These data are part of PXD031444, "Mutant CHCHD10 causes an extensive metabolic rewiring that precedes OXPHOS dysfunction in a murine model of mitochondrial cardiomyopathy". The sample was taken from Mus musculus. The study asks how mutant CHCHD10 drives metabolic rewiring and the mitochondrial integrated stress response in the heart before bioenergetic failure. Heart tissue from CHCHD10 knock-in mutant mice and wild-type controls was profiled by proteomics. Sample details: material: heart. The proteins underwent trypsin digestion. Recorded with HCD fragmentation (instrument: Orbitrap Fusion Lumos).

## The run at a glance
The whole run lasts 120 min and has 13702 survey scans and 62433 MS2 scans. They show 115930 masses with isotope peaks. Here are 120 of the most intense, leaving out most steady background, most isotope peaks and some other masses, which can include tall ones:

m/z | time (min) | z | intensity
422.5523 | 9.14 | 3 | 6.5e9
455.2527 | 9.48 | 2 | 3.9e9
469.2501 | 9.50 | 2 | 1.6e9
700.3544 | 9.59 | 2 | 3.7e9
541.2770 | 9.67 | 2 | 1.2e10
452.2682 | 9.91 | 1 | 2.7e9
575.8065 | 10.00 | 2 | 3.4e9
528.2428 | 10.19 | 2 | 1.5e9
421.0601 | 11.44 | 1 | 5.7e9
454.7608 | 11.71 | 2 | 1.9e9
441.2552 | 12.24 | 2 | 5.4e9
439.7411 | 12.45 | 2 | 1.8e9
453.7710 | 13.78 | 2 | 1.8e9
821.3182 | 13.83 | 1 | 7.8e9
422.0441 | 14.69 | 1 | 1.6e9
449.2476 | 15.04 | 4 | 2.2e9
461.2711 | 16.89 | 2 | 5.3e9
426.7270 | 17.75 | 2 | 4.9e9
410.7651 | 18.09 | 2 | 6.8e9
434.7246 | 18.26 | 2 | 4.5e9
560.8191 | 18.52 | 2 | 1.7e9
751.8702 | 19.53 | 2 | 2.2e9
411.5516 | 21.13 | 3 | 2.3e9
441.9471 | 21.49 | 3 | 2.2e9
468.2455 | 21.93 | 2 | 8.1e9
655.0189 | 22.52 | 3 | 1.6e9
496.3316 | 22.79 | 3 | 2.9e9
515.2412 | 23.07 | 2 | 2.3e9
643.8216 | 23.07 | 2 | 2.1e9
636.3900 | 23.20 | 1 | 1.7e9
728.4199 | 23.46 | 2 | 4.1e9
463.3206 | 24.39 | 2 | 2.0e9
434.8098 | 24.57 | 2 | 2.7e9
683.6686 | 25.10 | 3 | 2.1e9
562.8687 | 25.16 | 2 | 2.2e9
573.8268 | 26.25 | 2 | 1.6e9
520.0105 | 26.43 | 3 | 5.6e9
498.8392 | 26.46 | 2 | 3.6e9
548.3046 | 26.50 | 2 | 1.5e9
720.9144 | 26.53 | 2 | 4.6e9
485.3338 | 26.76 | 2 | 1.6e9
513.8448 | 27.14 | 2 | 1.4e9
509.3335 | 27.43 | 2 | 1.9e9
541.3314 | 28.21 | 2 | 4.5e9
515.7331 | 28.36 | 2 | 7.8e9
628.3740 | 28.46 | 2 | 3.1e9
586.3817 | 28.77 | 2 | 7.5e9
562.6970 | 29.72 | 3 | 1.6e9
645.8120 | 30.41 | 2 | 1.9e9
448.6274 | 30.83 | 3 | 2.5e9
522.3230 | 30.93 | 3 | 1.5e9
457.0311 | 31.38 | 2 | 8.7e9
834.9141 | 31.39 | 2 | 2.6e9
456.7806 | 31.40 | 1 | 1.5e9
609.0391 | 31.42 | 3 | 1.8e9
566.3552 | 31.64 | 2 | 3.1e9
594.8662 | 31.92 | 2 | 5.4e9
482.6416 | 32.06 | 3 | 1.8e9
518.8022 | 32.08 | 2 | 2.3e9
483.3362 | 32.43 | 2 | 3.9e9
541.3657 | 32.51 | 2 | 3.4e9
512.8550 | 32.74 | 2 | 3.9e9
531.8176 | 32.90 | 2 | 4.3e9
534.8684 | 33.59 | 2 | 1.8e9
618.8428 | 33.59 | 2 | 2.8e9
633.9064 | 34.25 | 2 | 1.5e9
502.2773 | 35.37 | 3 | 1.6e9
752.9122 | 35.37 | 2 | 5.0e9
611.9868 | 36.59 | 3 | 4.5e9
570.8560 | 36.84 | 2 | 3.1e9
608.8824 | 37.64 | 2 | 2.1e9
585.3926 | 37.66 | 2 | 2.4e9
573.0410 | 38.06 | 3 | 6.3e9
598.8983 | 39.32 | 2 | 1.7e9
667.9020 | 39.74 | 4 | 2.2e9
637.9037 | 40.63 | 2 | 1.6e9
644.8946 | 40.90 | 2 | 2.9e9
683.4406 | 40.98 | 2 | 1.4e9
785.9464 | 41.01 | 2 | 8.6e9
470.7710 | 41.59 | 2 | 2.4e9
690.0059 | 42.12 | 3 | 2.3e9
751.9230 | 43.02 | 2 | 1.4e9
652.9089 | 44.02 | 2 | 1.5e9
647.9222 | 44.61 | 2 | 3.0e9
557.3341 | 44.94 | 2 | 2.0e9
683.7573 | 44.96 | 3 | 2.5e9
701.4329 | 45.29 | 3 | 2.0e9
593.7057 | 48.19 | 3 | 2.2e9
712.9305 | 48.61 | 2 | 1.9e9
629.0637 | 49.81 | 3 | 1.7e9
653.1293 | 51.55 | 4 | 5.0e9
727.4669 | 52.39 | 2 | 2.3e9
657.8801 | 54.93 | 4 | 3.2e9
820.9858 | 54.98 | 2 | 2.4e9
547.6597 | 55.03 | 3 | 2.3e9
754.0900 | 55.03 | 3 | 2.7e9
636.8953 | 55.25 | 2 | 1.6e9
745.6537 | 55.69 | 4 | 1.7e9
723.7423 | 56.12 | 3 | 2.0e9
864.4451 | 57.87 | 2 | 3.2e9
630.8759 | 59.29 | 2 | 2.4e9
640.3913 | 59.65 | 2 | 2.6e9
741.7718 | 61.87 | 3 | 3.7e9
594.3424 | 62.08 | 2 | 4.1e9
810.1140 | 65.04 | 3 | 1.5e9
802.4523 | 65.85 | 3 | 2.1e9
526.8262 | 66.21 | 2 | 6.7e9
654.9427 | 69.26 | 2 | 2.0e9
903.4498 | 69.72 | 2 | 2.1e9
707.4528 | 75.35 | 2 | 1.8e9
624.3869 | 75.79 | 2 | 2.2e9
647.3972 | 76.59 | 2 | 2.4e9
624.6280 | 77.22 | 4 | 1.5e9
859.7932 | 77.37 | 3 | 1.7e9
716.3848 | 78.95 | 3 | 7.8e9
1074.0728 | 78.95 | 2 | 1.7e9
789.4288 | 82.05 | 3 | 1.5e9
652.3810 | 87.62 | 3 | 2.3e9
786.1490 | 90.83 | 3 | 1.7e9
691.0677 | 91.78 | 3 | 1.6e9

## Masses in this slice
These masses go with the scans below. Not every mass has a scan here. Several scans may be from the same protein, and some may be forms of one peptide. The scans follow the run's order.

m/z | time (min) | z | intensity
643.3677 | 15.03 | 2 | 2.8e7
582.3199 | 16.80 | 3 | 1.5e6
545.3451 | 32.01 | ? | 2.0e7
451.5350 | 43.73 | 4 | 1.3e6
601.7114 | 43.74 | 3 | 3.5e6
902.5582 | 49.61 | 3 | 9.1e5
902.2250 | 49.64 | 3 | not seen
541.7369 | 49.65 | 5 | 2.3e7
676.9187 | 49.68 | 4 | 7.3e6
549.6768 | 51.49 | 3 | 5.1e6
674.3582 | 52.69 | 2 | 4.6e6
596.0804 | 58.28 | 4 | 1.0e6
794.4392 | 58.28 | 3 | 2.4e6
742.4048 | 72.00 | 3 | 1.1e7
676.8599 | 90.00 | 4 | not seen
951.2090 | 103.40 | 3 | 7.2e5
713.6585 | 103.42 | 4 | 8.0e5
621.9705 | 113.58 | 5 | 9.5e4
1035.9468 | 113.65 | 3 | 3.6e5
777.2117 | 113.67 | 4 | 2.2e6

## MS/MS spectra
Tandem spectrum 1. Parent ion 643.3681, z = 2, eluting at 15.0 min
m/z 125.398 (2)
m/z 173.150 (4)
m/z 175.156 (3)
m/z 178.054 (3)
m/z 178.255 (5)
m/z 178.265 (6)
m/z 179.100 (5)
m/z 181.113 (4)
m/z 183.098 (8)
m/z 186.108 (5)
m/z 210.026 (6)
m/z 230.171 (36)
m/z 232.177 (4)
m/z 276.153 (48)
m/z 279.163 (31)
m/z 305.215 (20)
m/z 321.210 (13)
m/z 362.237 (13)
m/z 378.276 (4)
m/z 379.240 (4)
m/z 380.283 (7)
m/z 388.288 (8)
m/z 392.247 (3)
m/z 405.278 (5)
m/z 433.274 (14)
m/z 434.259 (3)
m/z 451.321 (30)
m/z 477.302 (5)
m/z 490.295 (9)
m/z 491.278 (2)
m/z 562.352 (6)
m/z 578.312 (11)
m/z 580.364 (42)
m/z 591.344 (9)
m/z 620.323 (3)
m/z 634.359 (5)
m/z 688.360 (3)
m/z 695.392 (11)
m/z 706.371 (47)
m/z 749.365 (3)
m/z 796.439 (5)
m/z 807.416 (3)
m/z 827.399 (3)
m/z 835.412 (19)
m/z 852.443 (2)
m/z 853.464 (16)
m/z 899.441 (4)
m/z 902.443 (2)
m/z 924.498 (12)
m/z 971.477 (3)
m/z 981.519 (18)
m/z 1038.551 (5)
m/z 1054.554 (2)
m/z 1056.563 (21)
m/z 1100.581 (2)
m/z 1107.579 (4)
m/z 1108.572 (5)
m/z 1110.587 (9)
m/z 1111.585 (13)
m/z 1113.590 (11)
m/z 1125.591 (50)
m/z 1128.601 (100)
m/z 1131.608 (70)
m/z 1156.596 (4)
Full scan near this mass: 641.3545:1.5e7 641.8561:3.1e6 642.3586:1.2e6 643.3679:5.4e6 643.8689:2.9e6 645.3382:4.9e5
Peak annotations: 451.321 = y1; 580.364 = y2; 695.392 = y3; 796.439 = y4; 853.464 = y5; 924.498 = y6; 362.237 = b1; 433.274 = b2; 490.295 = b3; 591.344 = b4; 706.371 = b5; 835.412 = b6; 562.352 = y2-H2O; 688.360 = b5-H2O; 405.278 = a2; 807.416 = a6; 634.359 = precursor-H2O^2+; 305.215 = tag ion
Rank 1: [TMTpro]-GAGTDEK[TMTpro]
Probability: 99%
Could also be: none
From: Annexin A6 (Anxa6, P14824) (or a close relative)

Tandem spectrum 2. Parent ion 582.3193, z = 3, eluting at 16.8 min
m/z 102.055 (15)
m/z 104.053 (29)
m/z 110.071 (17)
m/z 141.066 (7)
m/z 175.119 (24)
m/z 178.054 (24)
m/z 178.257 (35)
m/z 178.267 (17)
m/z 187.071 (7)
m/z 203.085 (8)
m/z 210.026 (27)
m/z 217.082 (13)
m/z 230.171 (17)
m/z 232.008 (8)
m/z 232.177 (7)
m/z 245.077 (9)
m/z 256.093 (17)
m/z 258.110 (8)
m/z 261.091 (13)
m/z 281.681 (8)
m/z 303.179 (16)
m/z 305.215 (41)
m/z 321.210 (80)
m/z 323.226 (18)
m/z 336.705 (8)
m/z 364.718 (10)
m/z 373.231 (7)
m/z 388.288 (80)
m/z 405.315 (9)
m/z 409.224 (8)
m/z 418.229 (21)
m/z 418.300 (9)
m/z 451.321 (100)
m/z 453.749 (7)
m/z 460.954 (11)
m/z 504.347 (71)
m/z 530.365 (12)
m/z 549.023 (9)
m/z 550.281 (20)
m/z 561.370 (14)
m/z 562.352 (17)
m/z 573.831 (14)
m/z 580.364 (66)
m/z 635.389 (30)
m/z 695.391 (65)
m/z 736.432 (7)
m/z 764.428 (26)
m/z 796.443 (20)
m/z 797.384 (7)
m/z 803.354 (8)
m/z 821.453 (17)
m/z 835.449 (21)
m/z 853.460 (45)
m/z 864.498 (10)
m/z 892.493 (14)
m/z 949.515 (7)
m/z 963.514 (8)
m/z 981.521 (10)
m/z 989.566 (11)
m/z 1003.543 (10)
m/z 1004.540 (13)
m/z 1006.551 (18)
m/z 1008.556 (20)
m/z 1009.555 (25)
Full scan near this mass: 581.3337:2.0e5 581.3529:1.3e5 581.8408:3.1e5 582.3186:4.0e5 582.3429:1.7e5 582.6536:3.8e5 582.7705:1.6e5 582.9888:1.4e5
Against scan 1, this peptide measures about 459.21 Da heavier. Shared peaks include that scan's y1, y2, y3, y4 and y5. Shifted by that mass: scan 1's b1 to 821.453 (b5 here), b2 to 892.493 (b6 here), b3 to 949.515 (b7 here).
Peak annotations: 451.321 = y1; 580.364 = y2; 695.391 = y3; 796.443 = y4; 853.460 = y5; 981.521 = y7; 504.347 = b2; 635.389 = b3; 764.428 = b4; 821.453 = b5; 892.493 = b6; 949.515 = b7; 562.352 = y2-H2O; 281.681 = y2-H2O^2+; 835.449 = y5-H2O; 418.229 = y5-H2O^2+; 453.749 = y6-H2O^2+; 963.514 = y7-H2O; 405.315 = a1; 736.432 = a4; 864.498 = a6; 187.071 = EG internal; 203.085 = AM internal; 217.082 = TD internal; 245.077 = DE internal; 258.110 = EGA internal; 261.091 = ME internal; 102.055 = imm(E); 104.053 = imm(M); 305.215 = tag ion
Rank 1: K[TMTpro]AMEGAGTDEK[TMTpro]
Probability: 98%
Could also be: none
From: Annexin A6 (Anxa6, P14824)

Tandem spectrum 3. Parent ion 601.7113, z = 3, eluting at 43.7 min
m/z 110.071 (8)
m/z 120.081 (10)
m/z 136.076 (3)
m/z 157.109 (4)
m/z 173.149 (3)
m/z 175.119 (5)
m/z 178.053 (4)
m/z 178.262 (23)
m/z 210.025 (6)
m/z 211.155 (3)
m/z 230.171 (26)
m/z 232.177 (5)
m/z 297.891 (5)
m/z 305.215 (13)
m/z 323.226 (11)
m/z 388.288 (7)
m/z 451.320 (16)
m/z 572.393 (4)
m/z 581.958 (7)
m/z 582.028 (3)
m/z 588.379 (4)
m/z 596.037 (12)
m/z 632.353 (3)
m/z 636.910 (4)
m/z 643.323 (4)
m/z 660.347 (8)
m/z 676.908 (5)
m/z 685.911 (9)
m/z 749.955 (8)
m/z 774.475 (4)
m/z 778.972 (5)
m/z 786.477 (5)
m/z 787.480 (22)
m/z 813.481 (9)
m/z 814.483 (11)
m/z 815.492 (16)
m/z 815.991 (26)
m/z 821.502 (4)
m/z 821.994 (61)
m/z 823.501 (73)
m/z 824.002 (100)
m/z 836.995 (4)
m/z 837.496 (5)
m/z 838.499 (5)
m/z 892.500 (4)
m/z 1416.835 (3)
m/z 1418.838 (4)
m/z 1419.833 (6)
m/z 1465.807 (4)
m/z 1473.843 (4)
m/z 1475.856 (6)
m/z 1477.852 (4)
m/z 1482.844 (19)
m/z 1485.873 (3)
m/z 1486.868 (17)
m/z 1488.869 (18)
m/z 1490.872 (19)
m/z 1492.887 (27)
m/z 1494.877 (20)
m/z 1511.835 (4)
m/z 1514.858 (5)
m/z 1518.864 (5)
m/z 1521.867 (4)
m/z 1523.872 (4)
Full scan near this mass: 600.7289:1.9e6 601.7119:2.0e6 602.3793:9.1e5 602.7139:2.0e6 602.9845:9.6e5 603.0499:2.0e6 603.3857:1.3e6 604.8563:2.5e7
Peak annotations: 451.320 = y1; 572.393 = y4^2+; 636.910 = y5^2+; 774.475 = y7^2+; 824.002 = y8^2+; 660.347 = b5; 676.908 = b8^2+; 815.492 = y8-NH3^2+; 120.081 = b2-NH3^2+; 643.323 = b5-NH3; 632.353 = a5; 596.037 = precursor-NH3^3+; 305.215 = tag ion; 815.991 = y8-NH3^2+ 13C
Rank 1: RVFQEFIK[TMTpro]K[TMTpro]
Probability: 98%
Could also be: none
From: Annexin A6 (Anxa6, P14824)

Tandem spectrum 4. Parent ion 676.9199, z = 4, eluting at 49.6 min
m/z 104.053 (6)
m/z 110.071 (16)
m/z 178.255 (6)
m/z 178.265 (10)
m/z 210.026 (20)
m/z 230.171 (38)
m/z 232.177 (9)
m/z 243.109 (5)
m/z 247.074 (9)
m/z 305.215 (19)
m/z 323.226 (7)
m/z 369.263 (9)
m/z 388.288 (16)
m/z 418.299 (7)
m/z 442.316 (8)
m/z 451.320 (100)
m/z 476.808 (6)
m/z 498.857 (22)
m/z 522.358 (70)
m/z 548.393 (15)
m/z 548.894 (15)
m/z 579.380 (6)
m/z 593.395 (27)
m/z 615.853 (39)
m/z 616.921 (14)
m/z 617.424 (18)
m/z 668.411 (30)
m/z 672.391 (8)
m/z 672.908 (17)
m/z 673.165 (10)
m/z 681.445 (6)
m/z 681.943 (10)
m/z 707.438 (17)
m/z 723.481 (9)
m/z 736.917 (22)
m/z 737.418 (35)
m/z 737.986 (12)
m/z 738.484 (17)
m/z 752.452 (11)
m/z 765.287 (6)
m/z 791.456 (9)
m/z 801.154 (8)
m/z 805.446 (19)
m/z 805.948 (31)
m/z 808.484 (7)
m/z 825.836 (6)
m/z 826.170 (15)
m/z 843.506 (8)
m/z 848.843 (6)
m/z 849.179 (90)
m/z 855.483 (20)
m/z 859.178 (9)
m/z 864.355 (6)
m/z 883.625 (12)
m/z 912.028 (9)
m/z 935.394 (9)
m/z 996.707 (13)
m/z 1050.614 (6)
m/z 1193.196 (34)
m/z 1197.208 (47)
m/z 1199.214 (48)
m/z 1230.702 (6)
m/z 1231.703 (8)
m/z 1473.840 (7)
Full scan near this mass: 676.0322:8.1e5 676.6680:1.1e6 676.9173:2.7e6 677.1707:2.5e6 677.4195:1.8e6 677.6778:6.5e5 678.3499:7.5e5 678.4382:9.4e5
Peak annotations: 451.320 = y1; 883.625 = y2; 442.316 = y2^2+; 996.707 = y3; 498.857 = y3^2+; 548.393 = y4^2+; 616.921 = y5^2+; 681.445 = y6^2+; 737.986 = y7^2+; 369.263 = b1^2+; 476.808 = b3^2+; 1230.702 = b5; 615.853 = b5^2+; 672.391 = b6^2+; 736.917 = b7^2+; 805.446 = b8^2+; 110.071 = imm(H); 305.215 = tag ion; 548.894 = y4^2+ 13C; 617.424 = y5^2+ 13C; 681.943 = y6^2+ 13C; 737.418 = b7^2+ 13C; 738.484 = y7^2+ 13C; 805.948 = b8^2+ 13C; 1231.703 = b5 13C
Rank 1: [TMTpro]-K[TMTpro]TNYDIEHVIK[TMTpro]K[TMTpro]
Probability: 99%
Could also be: none
From: Annexin A6 (Anxa6, P14824)

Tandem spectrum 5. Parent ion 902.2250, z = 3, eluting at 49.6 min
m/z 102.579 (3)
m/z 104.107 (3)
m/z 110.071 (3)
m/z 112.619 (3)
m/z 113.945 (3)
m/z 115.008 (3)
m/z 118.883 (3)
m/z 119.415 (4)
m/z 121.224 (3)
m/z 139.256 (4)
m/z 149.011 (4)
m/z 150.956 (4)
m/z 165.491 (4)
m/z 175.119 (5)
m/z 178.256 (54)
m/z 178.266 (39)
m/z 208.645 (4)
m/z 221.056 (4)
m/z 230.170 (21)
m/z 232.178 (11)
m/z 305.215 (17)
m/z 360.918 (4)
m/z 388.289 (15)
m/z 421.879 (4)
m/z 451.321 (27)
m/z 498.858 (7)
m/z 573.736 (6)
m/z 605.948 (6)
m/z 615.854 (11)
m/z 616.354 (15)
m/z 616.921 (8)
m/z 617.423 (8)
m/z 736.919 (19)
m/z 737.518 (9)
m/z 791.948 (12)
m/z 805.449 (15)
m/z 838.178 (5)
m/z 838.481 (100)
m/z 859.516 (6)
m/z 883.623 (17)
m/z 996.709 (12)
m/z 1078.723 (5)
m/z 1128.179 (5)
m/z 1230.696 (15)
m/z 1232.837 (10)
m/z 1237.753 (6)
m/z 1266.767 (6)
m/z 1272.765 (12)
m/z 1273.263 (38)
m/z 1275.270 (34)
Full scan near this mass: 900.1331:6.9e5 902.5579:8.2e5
Same neutral mass as scan 4, at another charge and at about the same time. The peaks in common include scan 4's b5^2+, b7^2+, b8^2+, y1, y2, y3, y3^2+ and y5^2+.
Peak annotations: 451.321 = y1; 883.623 = y2; 996.709 = y3; 498.858 = y3^2+; 1232.837 = y5; 616.921 = y5^2+; 737.518 = b1; 1230.696 = b5; 615.854 = b5^2+; 736.919 = b7^2+; 805.449 = b8^2+; 110.071 = imm(H); 305.215 = tag ion; 616.354 = b5^2+ 13C; 617.423 = y5^2+ 13C
Rank 1: [TMTpro]-K[TMTpro]TNYDIEHVIK[TMTpro]K[TMTpro]
Probability: 99%
Could also be: none
From: Annexin A6 (Anxa6, P14824)

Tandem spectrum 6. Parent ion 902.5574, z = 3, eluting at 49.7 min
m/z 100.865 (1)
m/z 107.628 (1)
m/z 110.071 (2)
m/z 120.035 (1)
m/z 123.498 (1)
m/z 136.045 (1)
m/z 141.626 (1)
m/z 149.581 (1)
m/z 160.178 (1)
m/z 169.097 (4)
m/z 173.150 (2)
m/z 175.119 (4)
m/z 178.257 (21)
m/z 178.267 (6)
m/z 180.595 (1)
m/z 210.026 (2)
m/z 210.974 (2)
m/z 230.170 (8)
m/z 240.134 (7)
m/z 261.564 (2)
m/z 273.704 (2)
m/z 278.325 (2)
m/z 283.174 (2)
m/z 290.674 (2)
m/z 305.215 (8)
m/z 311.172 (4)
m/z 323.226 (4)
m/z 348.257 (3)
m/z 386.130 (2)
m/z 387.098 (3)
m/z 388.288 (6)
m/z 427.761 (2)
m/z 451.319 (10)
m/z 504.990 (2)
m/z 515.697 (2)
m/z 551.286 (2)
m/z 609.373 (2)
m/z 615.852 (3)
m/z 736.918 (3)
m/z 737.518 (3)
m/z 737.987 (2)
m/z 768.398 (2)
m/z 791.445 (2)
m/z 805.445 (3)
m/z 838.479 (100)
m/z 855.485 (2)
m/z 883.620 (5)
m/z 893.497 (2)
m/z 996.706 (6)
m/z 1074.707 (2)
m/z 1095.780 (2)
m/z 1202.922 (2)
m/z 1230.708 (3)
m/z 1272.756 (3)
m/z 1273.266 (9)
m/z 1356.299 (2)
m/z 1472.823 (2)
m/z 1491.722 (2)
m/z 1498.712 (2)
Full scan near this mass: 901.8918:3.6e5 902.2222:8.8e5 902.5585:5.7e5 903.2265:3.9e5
Peak annotations: 451.319 = y1; 883.620 = y2; 996.706 = y3; 1095.780 = y4; 737.987 = y7^2+; 737.518 = b1; 1230.708 = b5; 615.852 = b5^2+; 1472.823 = b7; 736.918 = b7^2+; 805.445 = b8^2+; 110.071 = imm(H); 305.215 = tag ion
Rank 1: [TMTpro]-K[TMTpro]TNYDIEHVIK[TMTpro]K[TMTpro] picked at isotope +1
Probability: 99%
Could also be: none
From: Annexin A6 (Anxa6, P14824)

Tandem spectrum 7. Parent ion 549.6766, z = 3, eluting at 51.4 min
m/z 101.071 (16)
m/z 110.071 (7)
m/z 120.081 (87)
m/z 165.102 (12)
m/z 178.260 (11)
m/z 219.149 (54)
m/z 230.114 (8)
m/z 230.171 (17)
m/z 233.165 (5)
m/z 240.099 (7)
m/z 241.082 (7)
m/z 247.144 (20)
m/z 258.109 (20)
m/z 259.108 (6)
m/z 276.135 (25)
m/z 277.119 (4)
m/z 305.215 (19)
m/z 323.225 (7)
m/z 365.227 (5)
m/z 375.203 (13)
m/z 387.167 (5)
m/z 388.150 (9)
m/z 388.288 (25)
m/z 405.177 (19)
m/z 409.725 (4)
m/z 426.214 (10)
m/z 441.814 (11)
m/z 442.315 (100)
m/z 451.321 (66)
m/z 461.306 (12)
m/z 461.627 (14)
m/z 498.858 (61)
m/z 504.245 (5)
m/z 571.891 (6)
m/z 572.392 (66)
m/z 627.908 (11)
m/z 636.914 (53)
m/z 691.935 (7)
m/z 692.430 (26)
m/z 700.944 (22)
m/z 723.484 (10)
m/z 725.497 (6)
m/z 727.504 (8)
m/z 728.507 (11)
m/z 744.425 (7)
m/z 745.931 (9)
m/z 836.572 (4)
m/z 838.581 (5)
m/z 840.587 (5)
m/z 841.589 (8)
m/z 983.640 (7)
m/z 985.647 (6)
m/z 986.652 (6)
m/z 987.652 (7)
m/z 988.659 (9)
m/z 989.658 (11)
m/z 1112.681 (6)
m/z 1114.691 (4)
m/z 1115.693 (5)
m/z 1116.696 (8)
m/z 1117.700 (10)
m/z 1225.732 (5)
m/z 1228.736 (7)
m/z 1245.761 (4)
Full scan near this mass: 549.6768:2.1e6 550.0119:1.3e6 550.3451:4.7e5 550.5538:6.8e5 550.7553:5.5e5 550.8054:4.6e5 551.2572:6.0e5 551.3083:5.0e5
Relative to scan 3, this peptide measures about 156.10 Da lighter. Recurring here: scan 3's y1, y4^2+ and y5^2+. Shifted by that mass: that scan's b5 to 504.245 (b4 here).
Peak annotations: 451.321 = y1; 442.315 = y2^2+; 498.858 = y3^2+; 572.392 = y4^2+; 636.914 = y5^2+; 700.944 = y6^2+; 247.144 = b2; 375.203 = b3; 504.245 = b4; 627.908 = y5-H2O^2+; 691.935 = y6-H2O^2+; 692.430 = y6-NH3^2+; 219.149 = a2; 230.114 = QE-CO internal; 240.099 = QE-H2O internal; 258.109 = QE internal; 259.108 = EF-H2O internal; 276.135 = FQ internal; 277.119 = EF internal; 387.167 = FQE-H2O internal; 405.177 = FQE internal; 101.071 = imm(Q); 120.081 = imm(F); 305.215 = tag ion
Rank 1: VFQEFIK[TMTpro]K[TMTpro]
Probability: 99%
Could also be: none
From: Annexin A6 (Anxa6, P14824)

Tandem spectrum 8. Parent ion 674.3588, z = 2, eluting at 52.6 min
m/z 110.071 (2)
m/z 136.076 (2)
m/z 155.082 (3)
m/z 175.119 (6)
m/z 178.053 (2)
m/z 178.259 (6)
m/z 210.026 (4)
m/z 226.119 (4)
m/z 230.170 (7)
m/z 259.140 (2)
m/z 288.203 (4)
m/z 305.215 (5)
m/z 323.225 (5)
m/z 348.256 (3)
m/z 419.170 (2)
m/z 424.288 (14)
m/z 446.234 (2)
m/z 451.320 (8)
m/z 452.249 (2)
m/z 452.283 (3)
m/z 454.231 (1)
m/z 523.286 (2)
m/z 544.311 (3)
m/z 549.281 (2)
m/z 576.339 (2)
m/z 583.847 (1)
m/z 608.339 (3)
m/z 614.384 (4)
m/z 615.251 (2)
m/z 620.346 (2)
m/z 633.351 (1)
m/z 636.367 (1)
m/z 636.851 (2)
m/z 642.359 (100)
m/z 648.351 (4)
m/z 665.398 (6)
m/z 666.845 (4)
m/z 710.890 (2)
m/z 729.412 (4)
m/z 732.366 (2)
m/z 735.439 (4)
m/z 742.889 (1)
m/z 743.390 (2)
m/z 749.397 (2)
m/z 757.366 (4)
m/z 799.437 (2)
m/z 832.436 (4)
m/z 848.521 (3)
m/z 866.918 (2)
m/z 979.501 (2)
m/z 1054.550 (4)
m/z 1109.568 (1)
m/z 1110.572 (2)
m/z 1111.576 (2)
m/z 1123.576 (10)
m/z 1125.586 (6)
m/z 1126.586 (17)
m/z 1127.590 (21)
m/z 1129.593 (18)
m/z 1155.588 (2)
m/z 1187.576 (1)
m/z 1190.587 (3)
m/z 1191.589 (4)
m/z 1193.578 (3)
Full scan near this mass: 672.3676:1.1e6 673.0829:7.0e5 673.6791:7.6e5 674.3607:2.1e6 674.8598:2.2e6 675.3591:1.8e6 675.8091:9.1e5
Peak annotations: 175.119 = y1; 549.281 = y4; 648.351 = y5; 749.397 = y6; 452.283 = b1; 799.437 = b4; 259.140 = y2-NH3; 419.170 = y3-NH3; 732.366 = y6-NH3; 832.436 = y7-CH4SO; 636.367 = b3-CH4SO; 735.439 = b4-CH4SO; 848.521 = b5-CH4SO; 1054.550 = b6-H2O; 1155.588 = b7-H2O; 424.288 = a1; 642.359 = precursor-CH4SO^2+; 305.215 = tag ion
Rank 1: [TMTpro]-FM[Oxidation]TVLC[Carbamidomethyl]TR
Probability: 90%
Could also be: none
From: Annexin A6 (Anxa6, P14824)

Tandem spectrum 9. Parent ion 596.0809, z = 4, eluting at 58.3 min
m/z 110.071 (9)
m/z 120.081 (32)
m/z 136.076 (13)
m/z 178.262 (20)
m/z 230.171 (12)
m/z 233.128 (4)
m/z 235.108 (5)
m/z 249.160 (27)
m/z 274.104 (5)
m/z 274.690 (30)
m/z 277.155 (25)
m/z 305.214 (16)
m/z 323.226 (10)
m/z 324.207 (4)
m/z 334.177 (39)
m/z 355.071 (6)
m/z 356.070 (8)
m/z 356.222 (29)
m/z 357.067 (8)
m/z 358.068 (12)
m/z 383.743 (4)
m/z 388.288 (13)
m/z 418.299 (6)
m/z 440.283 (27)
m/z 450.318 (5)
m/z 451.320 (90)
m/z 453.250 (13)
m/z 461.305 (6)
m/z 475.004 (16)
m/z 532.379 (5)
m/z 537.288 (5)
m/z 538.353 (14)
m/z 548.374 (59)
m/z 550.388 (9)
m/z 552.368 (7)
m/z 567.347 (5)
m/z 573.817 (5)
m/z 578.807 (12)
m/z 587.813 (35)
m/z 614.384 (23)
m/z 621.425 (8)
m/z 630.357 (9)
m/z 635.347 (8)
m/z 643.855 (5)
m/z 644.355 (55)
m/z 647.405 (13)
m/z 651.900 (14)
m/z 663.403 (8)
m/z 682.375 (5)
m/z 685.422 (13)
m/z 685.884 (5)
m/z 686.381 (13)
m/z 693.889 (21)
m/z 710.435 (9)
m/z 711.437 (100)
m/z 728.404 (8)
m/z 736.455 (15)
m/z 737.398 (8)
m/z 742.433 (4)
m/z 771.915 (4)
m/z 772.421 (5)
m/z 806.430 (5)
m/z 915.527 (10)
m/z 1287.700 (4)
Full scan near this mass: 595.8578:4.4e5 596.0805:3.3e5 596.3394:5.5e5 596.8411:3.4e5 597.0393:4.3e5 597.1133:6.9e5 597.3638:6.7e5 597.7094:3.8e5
Peak annotations: 451.320 = y1; 548.374 = y2; 274.690 = y2^2+; 663.403 = y3; 537.288 = b7^2+; 587.813 = b8^2+; 1287.700 = b9; 644.355 = b9^2+; 693.889 = b10^2+; 578.807 = b8-H2O^2+; 635.347 = b9-H2O^2+; 728.404 = b11-H2O^2+; 771.915 = b12-H2O^2+; 274.104 = SAD internal; 120.081 = imm(F); 305.214 = tag ion; 772.421 = b12-H2O^2+ 13C
Rank 1: [TMTpro]-RFSFSGSTLVSSSADPK[TMTpro]
Probability: 99%
Could also be: none
From: Neutral alpha-glucosidase AB (Ganab, Q8BHN3)

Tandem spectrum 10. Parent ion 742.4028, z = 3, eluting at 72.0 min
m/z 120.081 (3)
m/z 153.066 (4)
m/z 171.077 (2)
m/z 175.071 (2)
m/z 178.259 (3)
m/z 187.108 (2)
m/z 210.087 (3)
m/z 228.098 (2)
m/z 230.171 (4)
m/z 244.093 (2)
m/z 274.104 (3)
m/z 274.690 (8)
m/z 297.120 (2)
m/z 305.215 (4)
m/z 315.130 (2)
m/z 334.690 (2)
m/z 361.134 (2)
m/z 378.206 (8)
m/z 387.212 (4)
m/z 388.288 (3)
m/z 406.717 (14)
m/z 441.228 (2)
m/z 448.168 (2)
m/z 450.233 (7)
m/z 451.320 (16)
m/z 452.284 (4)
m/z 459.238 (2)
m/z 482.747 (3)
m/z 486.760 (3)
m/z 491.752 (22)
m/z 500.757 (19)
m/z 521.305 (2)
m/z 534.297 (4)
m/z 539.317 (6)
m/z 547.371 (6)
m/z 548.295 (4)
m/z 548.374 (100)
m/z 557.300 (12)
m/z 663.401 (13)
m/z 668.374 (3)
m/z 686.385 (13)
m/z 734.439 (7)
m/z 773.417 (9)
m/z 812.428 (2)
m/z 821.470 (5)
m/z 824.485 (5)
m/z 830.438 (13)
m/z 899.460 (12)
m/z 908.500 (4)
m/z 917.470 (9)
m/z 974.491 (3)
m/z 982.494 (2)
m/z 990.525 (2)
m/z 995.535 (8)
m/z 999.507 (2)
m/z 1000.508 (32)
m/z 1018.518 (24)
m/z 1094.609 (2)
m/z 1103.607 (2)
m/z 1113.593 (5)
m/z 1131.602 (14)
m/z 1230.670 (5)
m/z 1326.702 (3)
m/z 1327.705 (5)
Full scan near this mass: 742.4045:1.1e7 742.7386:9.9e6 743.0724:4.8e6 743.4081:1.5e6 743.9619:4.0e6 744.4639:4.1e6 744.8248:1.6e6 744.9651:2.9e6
Compared with scan 9, this peptide measures about 156.11 Da lighter. Shared peaks include scan 9's y1, y2, y2^2+ and y3. Moved by the same mass: scan 9's b9 to 1131.602 (b8 here).
Peak annotations: 451.320 = y1; 548.374 = y2; 274.690 = y2^2+; 663.401 = y3; 734.439 = y4; 821.470 = y5; 908.500 = y6; 995.535 = y7; 1094.609 = y8; 452.284 = b1; 539.317 = b2; 686.385 = b3; 773.417 = b4; 830.438 = b5; 917.470 = b6; 1018.518 = b7; 1131.602 = b8; 1230.670 = b9; 521.305 = b2-H2O; 668.374 = b3-H2O; 812.428 = b5-H2O; 899.460 = b6-H2O; 1000.508 = b7-H2O; 1113.593 = b8-H2O; 990.525 = a7; 1103.607 = a8; 175.071 = SS internal; 187.108 = VS internal; 274.104 = SAD internal; 361.134 = SSAD internal; 120.081 = imm(F); 305.215 = tag ion
Rank 1: [TMTpro]-FSFSGSTLVSSSADPK[TMTpro]
Probability: 99%
Could also be: none
From: Neutral alpha-glucosidase AB (Ganab, Q8BHN3)

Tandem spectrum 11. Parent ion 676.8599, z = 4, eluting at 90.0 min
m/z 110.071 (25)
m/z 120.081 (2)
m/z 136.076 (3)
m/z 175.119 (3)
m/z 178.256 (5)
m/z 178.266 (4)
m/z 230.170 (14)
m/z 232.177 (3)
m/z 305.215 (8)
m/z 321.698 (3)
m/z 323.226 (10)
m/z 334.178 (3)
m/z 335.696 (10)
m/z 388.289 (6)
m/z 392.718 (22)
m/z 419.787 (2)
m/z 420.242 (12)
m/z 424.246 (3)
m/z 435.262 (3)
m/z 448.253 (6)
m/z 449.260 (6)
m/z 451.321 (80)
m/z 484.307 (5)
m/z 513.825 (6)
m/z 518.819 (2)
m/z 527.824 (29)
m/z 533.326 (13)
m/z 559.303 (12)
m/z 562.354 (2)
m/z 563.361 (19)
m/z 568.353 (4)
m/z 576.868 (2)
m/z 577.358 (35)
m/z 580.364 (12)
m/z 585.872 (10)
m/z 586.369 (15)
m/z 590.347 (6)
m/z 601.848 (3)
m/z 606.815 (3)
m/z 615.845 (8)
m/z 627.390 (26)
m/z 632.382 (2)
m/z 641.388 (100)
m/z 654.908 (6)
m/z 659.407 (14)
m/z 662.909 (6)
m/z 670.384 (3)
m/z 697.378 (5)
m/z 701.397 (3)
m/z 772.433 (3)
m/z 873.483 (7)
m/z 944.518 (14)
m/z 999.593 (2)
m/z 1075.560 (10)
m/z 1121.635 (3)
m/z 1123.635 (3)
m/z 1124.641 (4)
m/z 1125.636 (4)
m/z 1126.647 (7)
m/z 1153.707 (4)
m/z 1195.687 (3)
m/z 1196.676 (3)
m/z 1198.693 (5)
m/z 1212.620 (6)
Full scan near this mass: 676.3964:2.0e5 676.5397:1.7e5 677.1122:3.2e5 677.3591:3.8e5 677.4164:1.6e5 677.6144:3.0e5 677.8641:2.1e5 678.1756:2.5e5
Peak annotations: 175.119 = y1; 586.369 = y5; 701.397 = y6; 772.433 = y7; 873.483 = y8; 944.518 = y9; 1075.560 = y10; 1212.620 = y11; 606.815 = y11^2+; 420.242 = b1; 533.326 = b2; 670.384 = b3; 335.696 = b3^2+; 392.718 = b4^2+; 449.260 = b5^2+; 559.303 = b7^2+; 615.845 = b8^2+; 697.378 = b9^2+; 334.178 = IYG internal; 110.071 = imm(H); 136.076 = imm(Y); 305.215 = tag ion
Rank 1: [TMTpro]-DIHNIYGLYVHMATADGLIQR
Probability: 99%
Could also be: none
From: Neutral alpha-glucosidase AB (Ganab, Q8BHN3)

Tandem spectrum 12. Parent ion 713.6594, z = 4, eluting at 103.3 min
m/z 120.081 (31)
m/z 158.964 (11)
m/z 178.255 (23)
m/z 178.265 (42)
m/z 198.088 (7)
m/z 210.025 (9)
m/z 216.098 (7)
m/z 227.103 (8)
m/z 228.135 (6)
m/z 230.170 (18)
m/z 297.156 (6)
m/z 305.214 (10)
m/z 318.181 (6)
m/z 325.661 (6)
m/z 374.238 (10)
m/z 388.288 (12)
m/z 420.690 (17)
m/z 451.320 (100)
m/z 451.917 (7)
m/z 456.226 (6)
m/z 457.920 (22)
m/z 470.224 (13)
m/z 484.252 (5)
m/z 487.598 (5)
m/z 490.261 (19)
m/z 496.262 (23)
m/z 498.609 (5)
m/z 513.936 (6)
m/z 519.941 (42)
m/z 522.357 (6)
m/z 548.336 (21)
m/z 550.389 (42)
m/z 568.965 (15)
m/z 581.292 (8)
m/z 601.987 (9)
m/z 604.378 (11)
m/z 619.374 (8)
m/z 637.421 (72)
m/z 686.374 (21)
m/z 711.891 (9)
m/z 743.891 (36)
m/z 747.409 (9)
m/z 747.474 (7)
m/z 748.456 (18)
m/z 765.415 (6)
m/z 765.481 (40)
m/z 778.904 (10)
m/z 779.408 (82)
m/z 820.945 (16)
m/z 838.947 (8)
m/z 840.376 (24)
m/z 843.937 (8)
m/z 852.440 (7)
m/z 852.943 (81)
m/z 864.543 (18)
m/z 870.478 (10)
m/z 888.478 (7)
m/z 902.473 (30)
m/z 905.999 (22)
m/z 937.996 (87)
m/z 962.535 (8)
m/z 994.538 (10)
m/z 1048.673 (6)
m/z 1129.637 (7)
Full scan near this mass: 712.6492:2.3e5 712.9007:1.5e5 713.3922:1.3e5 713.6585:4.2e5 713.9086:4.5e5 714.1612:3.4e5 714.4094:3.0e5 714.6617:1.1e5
Peak annotations: 451.320 = y1; 550.389 = y2; 637.421 = y3; 765.481 = y4; 864.543 = y5; 1048.673 = y7; 581.292 = b2; 840.376 = b5; 686.374 = b7^2+; 743.891 = b8^2+; 779.408 = b9^2+; 852.943 = b10^2+; 902.473 = b11^2+; 937.996 = b12^2+; 994.538 = b13^2+; 747.474 = y4-H2O; 748.456 = y4-NH3; 374.238 = y4-H2O^2+; 843.937 = b10-H2O^2+; 198.088 = QS-H2O internal; 216.098 = QS internal; 228.135 = VQ internal; 318.181 = AFV internal; 548.336 = K[TMTpro]D internal; 619.374 = K[TMTpro]DA internal; 120.081 = imm(F); 305.214 = tag ion
Rank 1: [TMTpro]-EM[Oxidation]SGDVK[TMTpro]DAFVAIVQSVK[TMTpro]
Probability: 99%
Could also be: none
From: Annexin A6 (Anxa6, P14824)

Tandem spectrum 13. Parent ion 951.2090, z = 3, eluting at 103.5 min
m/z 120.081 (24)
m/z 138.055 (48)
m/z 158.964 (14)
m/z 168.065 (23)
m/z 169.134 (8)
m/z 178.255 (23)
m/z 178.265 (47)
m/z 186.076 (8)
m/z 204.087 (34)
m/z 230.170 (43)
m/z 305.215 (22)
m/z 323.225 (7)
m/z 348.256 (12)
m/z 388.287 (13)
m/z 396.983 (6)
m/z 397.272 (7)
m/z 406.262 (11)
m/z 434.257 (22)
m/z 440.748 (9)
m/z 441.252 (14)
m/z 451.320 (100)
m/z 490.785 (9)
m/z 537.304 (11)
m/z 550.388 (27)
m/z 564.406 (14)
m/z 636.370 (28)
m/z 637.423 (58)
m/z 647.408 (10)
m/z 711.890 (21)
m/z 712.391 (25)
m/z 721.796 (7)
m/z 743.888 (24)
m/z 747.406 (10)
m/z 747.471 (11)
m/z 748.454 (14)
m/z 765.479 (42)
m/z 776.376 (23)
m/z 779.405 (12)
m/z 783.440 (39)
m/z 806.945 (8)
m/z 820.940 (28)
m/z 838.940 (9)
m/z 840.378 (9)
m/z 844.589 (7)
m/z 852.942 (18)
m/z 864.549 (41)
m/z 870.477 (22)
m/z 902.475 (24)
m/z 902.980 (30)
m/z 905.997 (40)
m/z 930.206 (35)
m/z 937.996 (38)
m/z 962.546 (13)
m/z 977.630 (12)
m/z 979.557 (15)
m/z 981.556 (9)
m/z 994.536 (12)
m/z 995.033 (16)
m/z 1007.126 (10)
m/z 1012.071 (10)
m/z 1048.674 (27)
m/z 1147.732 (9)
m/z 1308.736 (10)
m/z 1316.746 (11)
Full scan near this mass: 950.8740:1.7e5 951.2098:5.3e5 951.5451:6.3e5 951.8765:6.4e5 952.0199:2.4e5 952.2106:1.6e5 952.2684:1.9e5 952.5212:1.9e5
The same neutral mass as scan 12, at another charge and at about the same time. Shared peaks include scan 12's b12^2+, b13^2+, y1, y2, y3, y4, y5 and y7.
Peak annotations: 451.320 = y1; 550.388 = y2; 637.423 = y3; 765.479 = y4; 864.549 = y5; 977.630 = y6; 1048.674 = y7; 1147.732 = y8; 434.257 = b1; 840.378 = b5; 743.888 = b8^2+; 779.405 = b9^2+; 852.942 = b10^2+; 902.475 = b11^2+; 937.996 = b12^2+; 994.536 = b13^2+; 747.471 = y4-H2O; 748.454 = y4-NH3; 776.376 = b5-CH4SO; 406.262 = a1; 647.408 = DVK[TMTpro] internal; 120.081 = imm(F); 305.215 = tag ion; 902.980 = b11^2+ 13C; 995.033 = b13^2+ 13C
Rank 1: [TMTpro]-EM[Oxidation]SGDVK[TMTpro]DAFVAIVQSVK[TMTpro]
Probability: 99%
Could also be: none
From: Annexin A6 (Anxa6, P14824)

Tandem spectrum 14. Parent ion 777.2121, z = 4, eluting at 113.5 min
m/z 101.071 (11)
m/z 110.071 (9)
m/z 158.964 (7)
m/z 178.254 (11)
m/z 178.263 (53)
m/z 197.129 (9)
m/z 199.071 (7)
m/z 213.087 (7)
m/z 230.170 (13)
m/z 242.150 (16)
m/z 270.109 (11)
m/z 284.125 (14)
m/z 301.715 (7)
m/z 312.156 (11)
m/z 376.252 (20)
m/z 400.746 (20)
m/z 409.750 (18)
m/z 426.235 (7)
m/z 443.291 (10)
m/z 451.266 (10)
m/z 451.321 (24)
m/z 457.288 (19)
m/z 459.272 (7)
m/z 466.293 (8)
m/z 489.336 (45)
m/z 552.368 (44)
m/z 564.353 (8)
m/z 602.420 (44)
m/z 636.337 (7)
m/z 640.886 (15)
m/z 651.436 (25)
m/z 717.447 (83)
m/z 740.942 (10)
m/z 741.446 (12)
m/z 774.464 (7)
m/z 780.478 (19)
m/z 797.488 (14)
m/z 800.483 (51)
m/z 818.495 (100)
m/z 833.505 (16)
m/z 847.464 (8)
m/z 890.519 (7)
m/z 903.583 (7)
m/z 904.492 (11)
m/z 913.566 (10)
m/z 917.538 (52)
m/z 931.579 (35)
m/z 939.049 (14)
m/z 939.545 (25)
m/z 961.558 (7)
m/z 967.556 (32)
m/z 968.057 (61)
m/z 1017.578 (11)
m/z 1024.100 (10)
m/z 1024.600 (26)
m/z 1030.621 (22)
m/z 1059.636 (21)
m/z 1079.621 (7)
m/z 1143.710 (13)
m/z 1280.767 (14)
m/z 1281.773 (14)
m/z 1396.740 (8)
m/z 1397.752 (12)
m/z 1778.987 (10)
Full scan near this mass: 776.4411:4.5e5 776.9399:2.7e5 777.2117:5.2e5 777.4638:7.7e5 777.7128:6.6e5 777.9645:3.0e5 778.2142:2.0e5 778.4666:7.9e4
Peak annotations: 451.321 = y1; 552.368 = y2; 651.436 = y3; 780.478 = y4; 917.538 = y5; 459.272 = y5^2+; 1030.621 = y6; 1143.710 = y7; 1280.767 = y8; 640.886 = y8^2+; 740.942 = y10^2+; 797.488 = y11^2+; 890.519 = y13^2+; 939.049 = y14^2+; 967.556 = y15^2+; 1024.100 = y16^2+; 376.252 = b1; 489.336 = b2; 602.420 = b3; 717.447 = b4; 818.495 = b5; 931.579 = b6; 1059.636 = b7; 1079.621 = y17-NH3^2+; 800.483 = b5-H2O; 913.566 = b6-H2O; 903.583 = a6; 213.087 = PD internal; 242.150 = LQ internal; 270.109 = GPD internal; 284.125 = PDA internal; 451.266 = LTVH internal; 101.071 = imm(Q); 110.071 = imm(H); 741.446 = y10^2+ 13C; 939.545 = y14^2+ 13C; 968.057 = y15^2+ 13C; 1281.773 = y8 13C
Rank 1: [TMTpro]-ALLDTLQLGPDALTVHLIHEVTK[TMTpro]
Probability: 99%
Could also be: none
From: Neutral alpha-glucosidase AB (Ganab, Q8BHN3)

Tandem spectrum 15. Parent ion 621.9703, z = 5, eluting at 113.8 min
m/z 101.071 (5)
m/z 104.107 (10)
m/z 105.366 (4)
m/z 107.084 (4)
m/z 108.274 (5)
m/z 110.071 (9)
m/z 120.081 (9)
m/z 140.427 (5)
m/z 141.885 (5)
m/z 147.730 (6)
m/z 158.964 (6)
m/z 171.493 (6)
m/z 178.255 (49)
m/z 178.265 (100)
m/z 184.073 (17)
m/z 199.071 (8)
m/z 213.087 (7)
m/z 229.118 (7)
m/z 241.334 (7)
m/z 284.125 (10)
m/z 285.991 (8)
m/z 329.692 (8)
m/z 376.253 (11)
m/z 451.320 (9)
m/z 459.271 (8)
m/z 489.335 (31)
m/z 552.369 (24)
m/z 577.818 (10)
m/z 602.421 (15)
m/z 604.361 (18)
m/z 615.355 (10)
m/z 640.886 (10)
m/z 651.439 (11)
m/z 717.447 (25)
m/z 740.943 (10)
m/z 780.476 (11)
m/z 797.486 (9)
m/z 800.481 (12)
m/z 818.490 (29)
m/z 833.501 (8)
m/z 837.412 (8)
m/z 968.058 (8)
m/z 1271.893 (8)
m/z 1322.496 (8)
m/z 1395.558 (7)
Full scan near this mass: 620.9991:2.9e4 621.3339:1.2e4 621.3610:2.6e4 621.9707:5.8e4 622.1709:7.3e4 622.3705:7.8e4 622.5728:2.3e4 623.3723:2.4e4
The same neutral mass as scan 14, in a different charge state and at about the same time. The peaks in common include scan 14's y1, y2, y3, y4, y5^2+, y8^2+, y10^2+ and y11^2+.
Peak annotations: 451.320 = y1; 552.369 = y2; 651.439 = y3; 780.476 = y4; 459.271 = y5^2+; 640.886 = y8^2+; 740.943 = y10^2+; 797.486 = y11^2+; 376.253 = b1; 489.335 = b2; 602.421 = b3; 717.447 = b4; 818.490 = b5; 800.481 = b5-H2O; 284.125 = PDA internal; 101.071 = imm(Q); 110.071 = imm(H)
Rank 1: [TMTpro]-ALLDTLQLGPDALTVHLIHEVTK[TMTpro]
Probability: 99%
Could also be: none
From: Neutral alpha-glucosidase AB (Ganab, Q8BHN3)

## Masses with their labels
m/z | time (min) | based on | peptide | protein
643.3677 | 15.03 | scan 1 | [TMTpro]-GAGTDEK[TMTpro] | Anxa6 (or a close relative)
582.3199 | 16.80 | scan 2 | K[TMTpro]AMEGAGTDEK[TMTpro] | Anxa6
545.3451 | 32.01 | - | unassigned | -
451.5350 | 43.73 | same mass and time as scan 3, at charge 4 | RVFQEFIK[TMTpro]K[TMTpro] | Anxa6
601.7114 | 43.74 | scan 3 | RVFQEFIK[TMTpro]K[TMTpro] | Anxa6
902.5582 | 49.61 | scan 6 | [TMTpro]-K[TMTpro]TNYDIEHVIK[TMTpro]K[TMTpro] picked at isotope +1 | Anxa6
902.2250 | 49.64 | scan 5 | [TMTpro]-K[TMTpro]TNYDIEHVIK[TMTpro]K[TMTpro] | Anxa6
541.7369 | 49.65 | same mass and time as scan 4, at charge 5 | [TMTpro]-K[TMTpro]TNYDIEHVIK[TMTpro]K[TMTpro] | Anxa6
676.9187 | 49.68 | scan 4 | [TMTpro]-K[TMTpro]TNYDIEHVIK[TMTpro]K[TMTpro] | Anxa6
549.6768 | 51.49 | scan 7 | VFQEFIK[TMTpro]K[TMTpro] | Anxa6
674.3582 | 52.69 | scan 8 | [TMTpro]-FM[Oxidation]TVLC[Carbamidomethyl]TR | Anxa6
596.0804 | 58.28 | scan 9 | [TMTpro]-RFSFSGSTLVSSSADPK[TMTpro] | Ganab
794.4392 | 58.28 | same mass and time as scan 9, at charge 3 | [TMTpro]-RFSFSGSTLVSSSADPK[TMTpro] | Ganab
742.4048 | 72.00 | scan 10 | [TMTpro]-FSFSGSTLVSSSADPK[TMTpro] | Ganab
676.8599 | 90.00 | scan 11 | [TMTpro]-DIHNIYGLYVHMATADGLIQR | Ganab
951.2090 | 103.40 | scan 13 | [TMTpro]-EM[Oxidation]SGDVK[TMTpro]DAFVAIVQSVK[TMTpro] | Anxa6
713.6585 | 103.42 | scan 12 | [TMTpro]-EM[Oxidation]SGDVK[TMTpro]DAFVAIVQSVK[TMTpro] | Anxa6
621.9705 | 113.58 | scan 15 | [TMTpro]-ALLDTLQLGPDALTVHLIHEVTK[TMTpro] | Ganab
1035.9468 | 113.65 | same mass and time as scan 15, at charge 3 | [TMTpro]-ALLDTLQLGPDALTVHLIHEVTK[TMTpro] | Ganab
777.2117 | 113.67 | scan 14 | [TMTpro]-ALLDTLQLGPDALTVHLIHEVTK[TMTpro] | Ganab

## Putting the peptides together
- Scans 1, 2, 3, 4, 5, 6, 7, 8, 12 and 13: 7 peptides of Annexin A6 (Anxa6, P14824). These scans cover residues 446-456, 547-554 and 561-598 of its 673 residues. 1 of the peptides could also come from a close relative.
- Scans 9, 10, 11, 14 and 15: 4 peptides of Neutral alpha-glucosidase AB (Ganab, Q8BHN3). These scans cover residues 62-84, 570-590 and 864-880 of its 944 residues.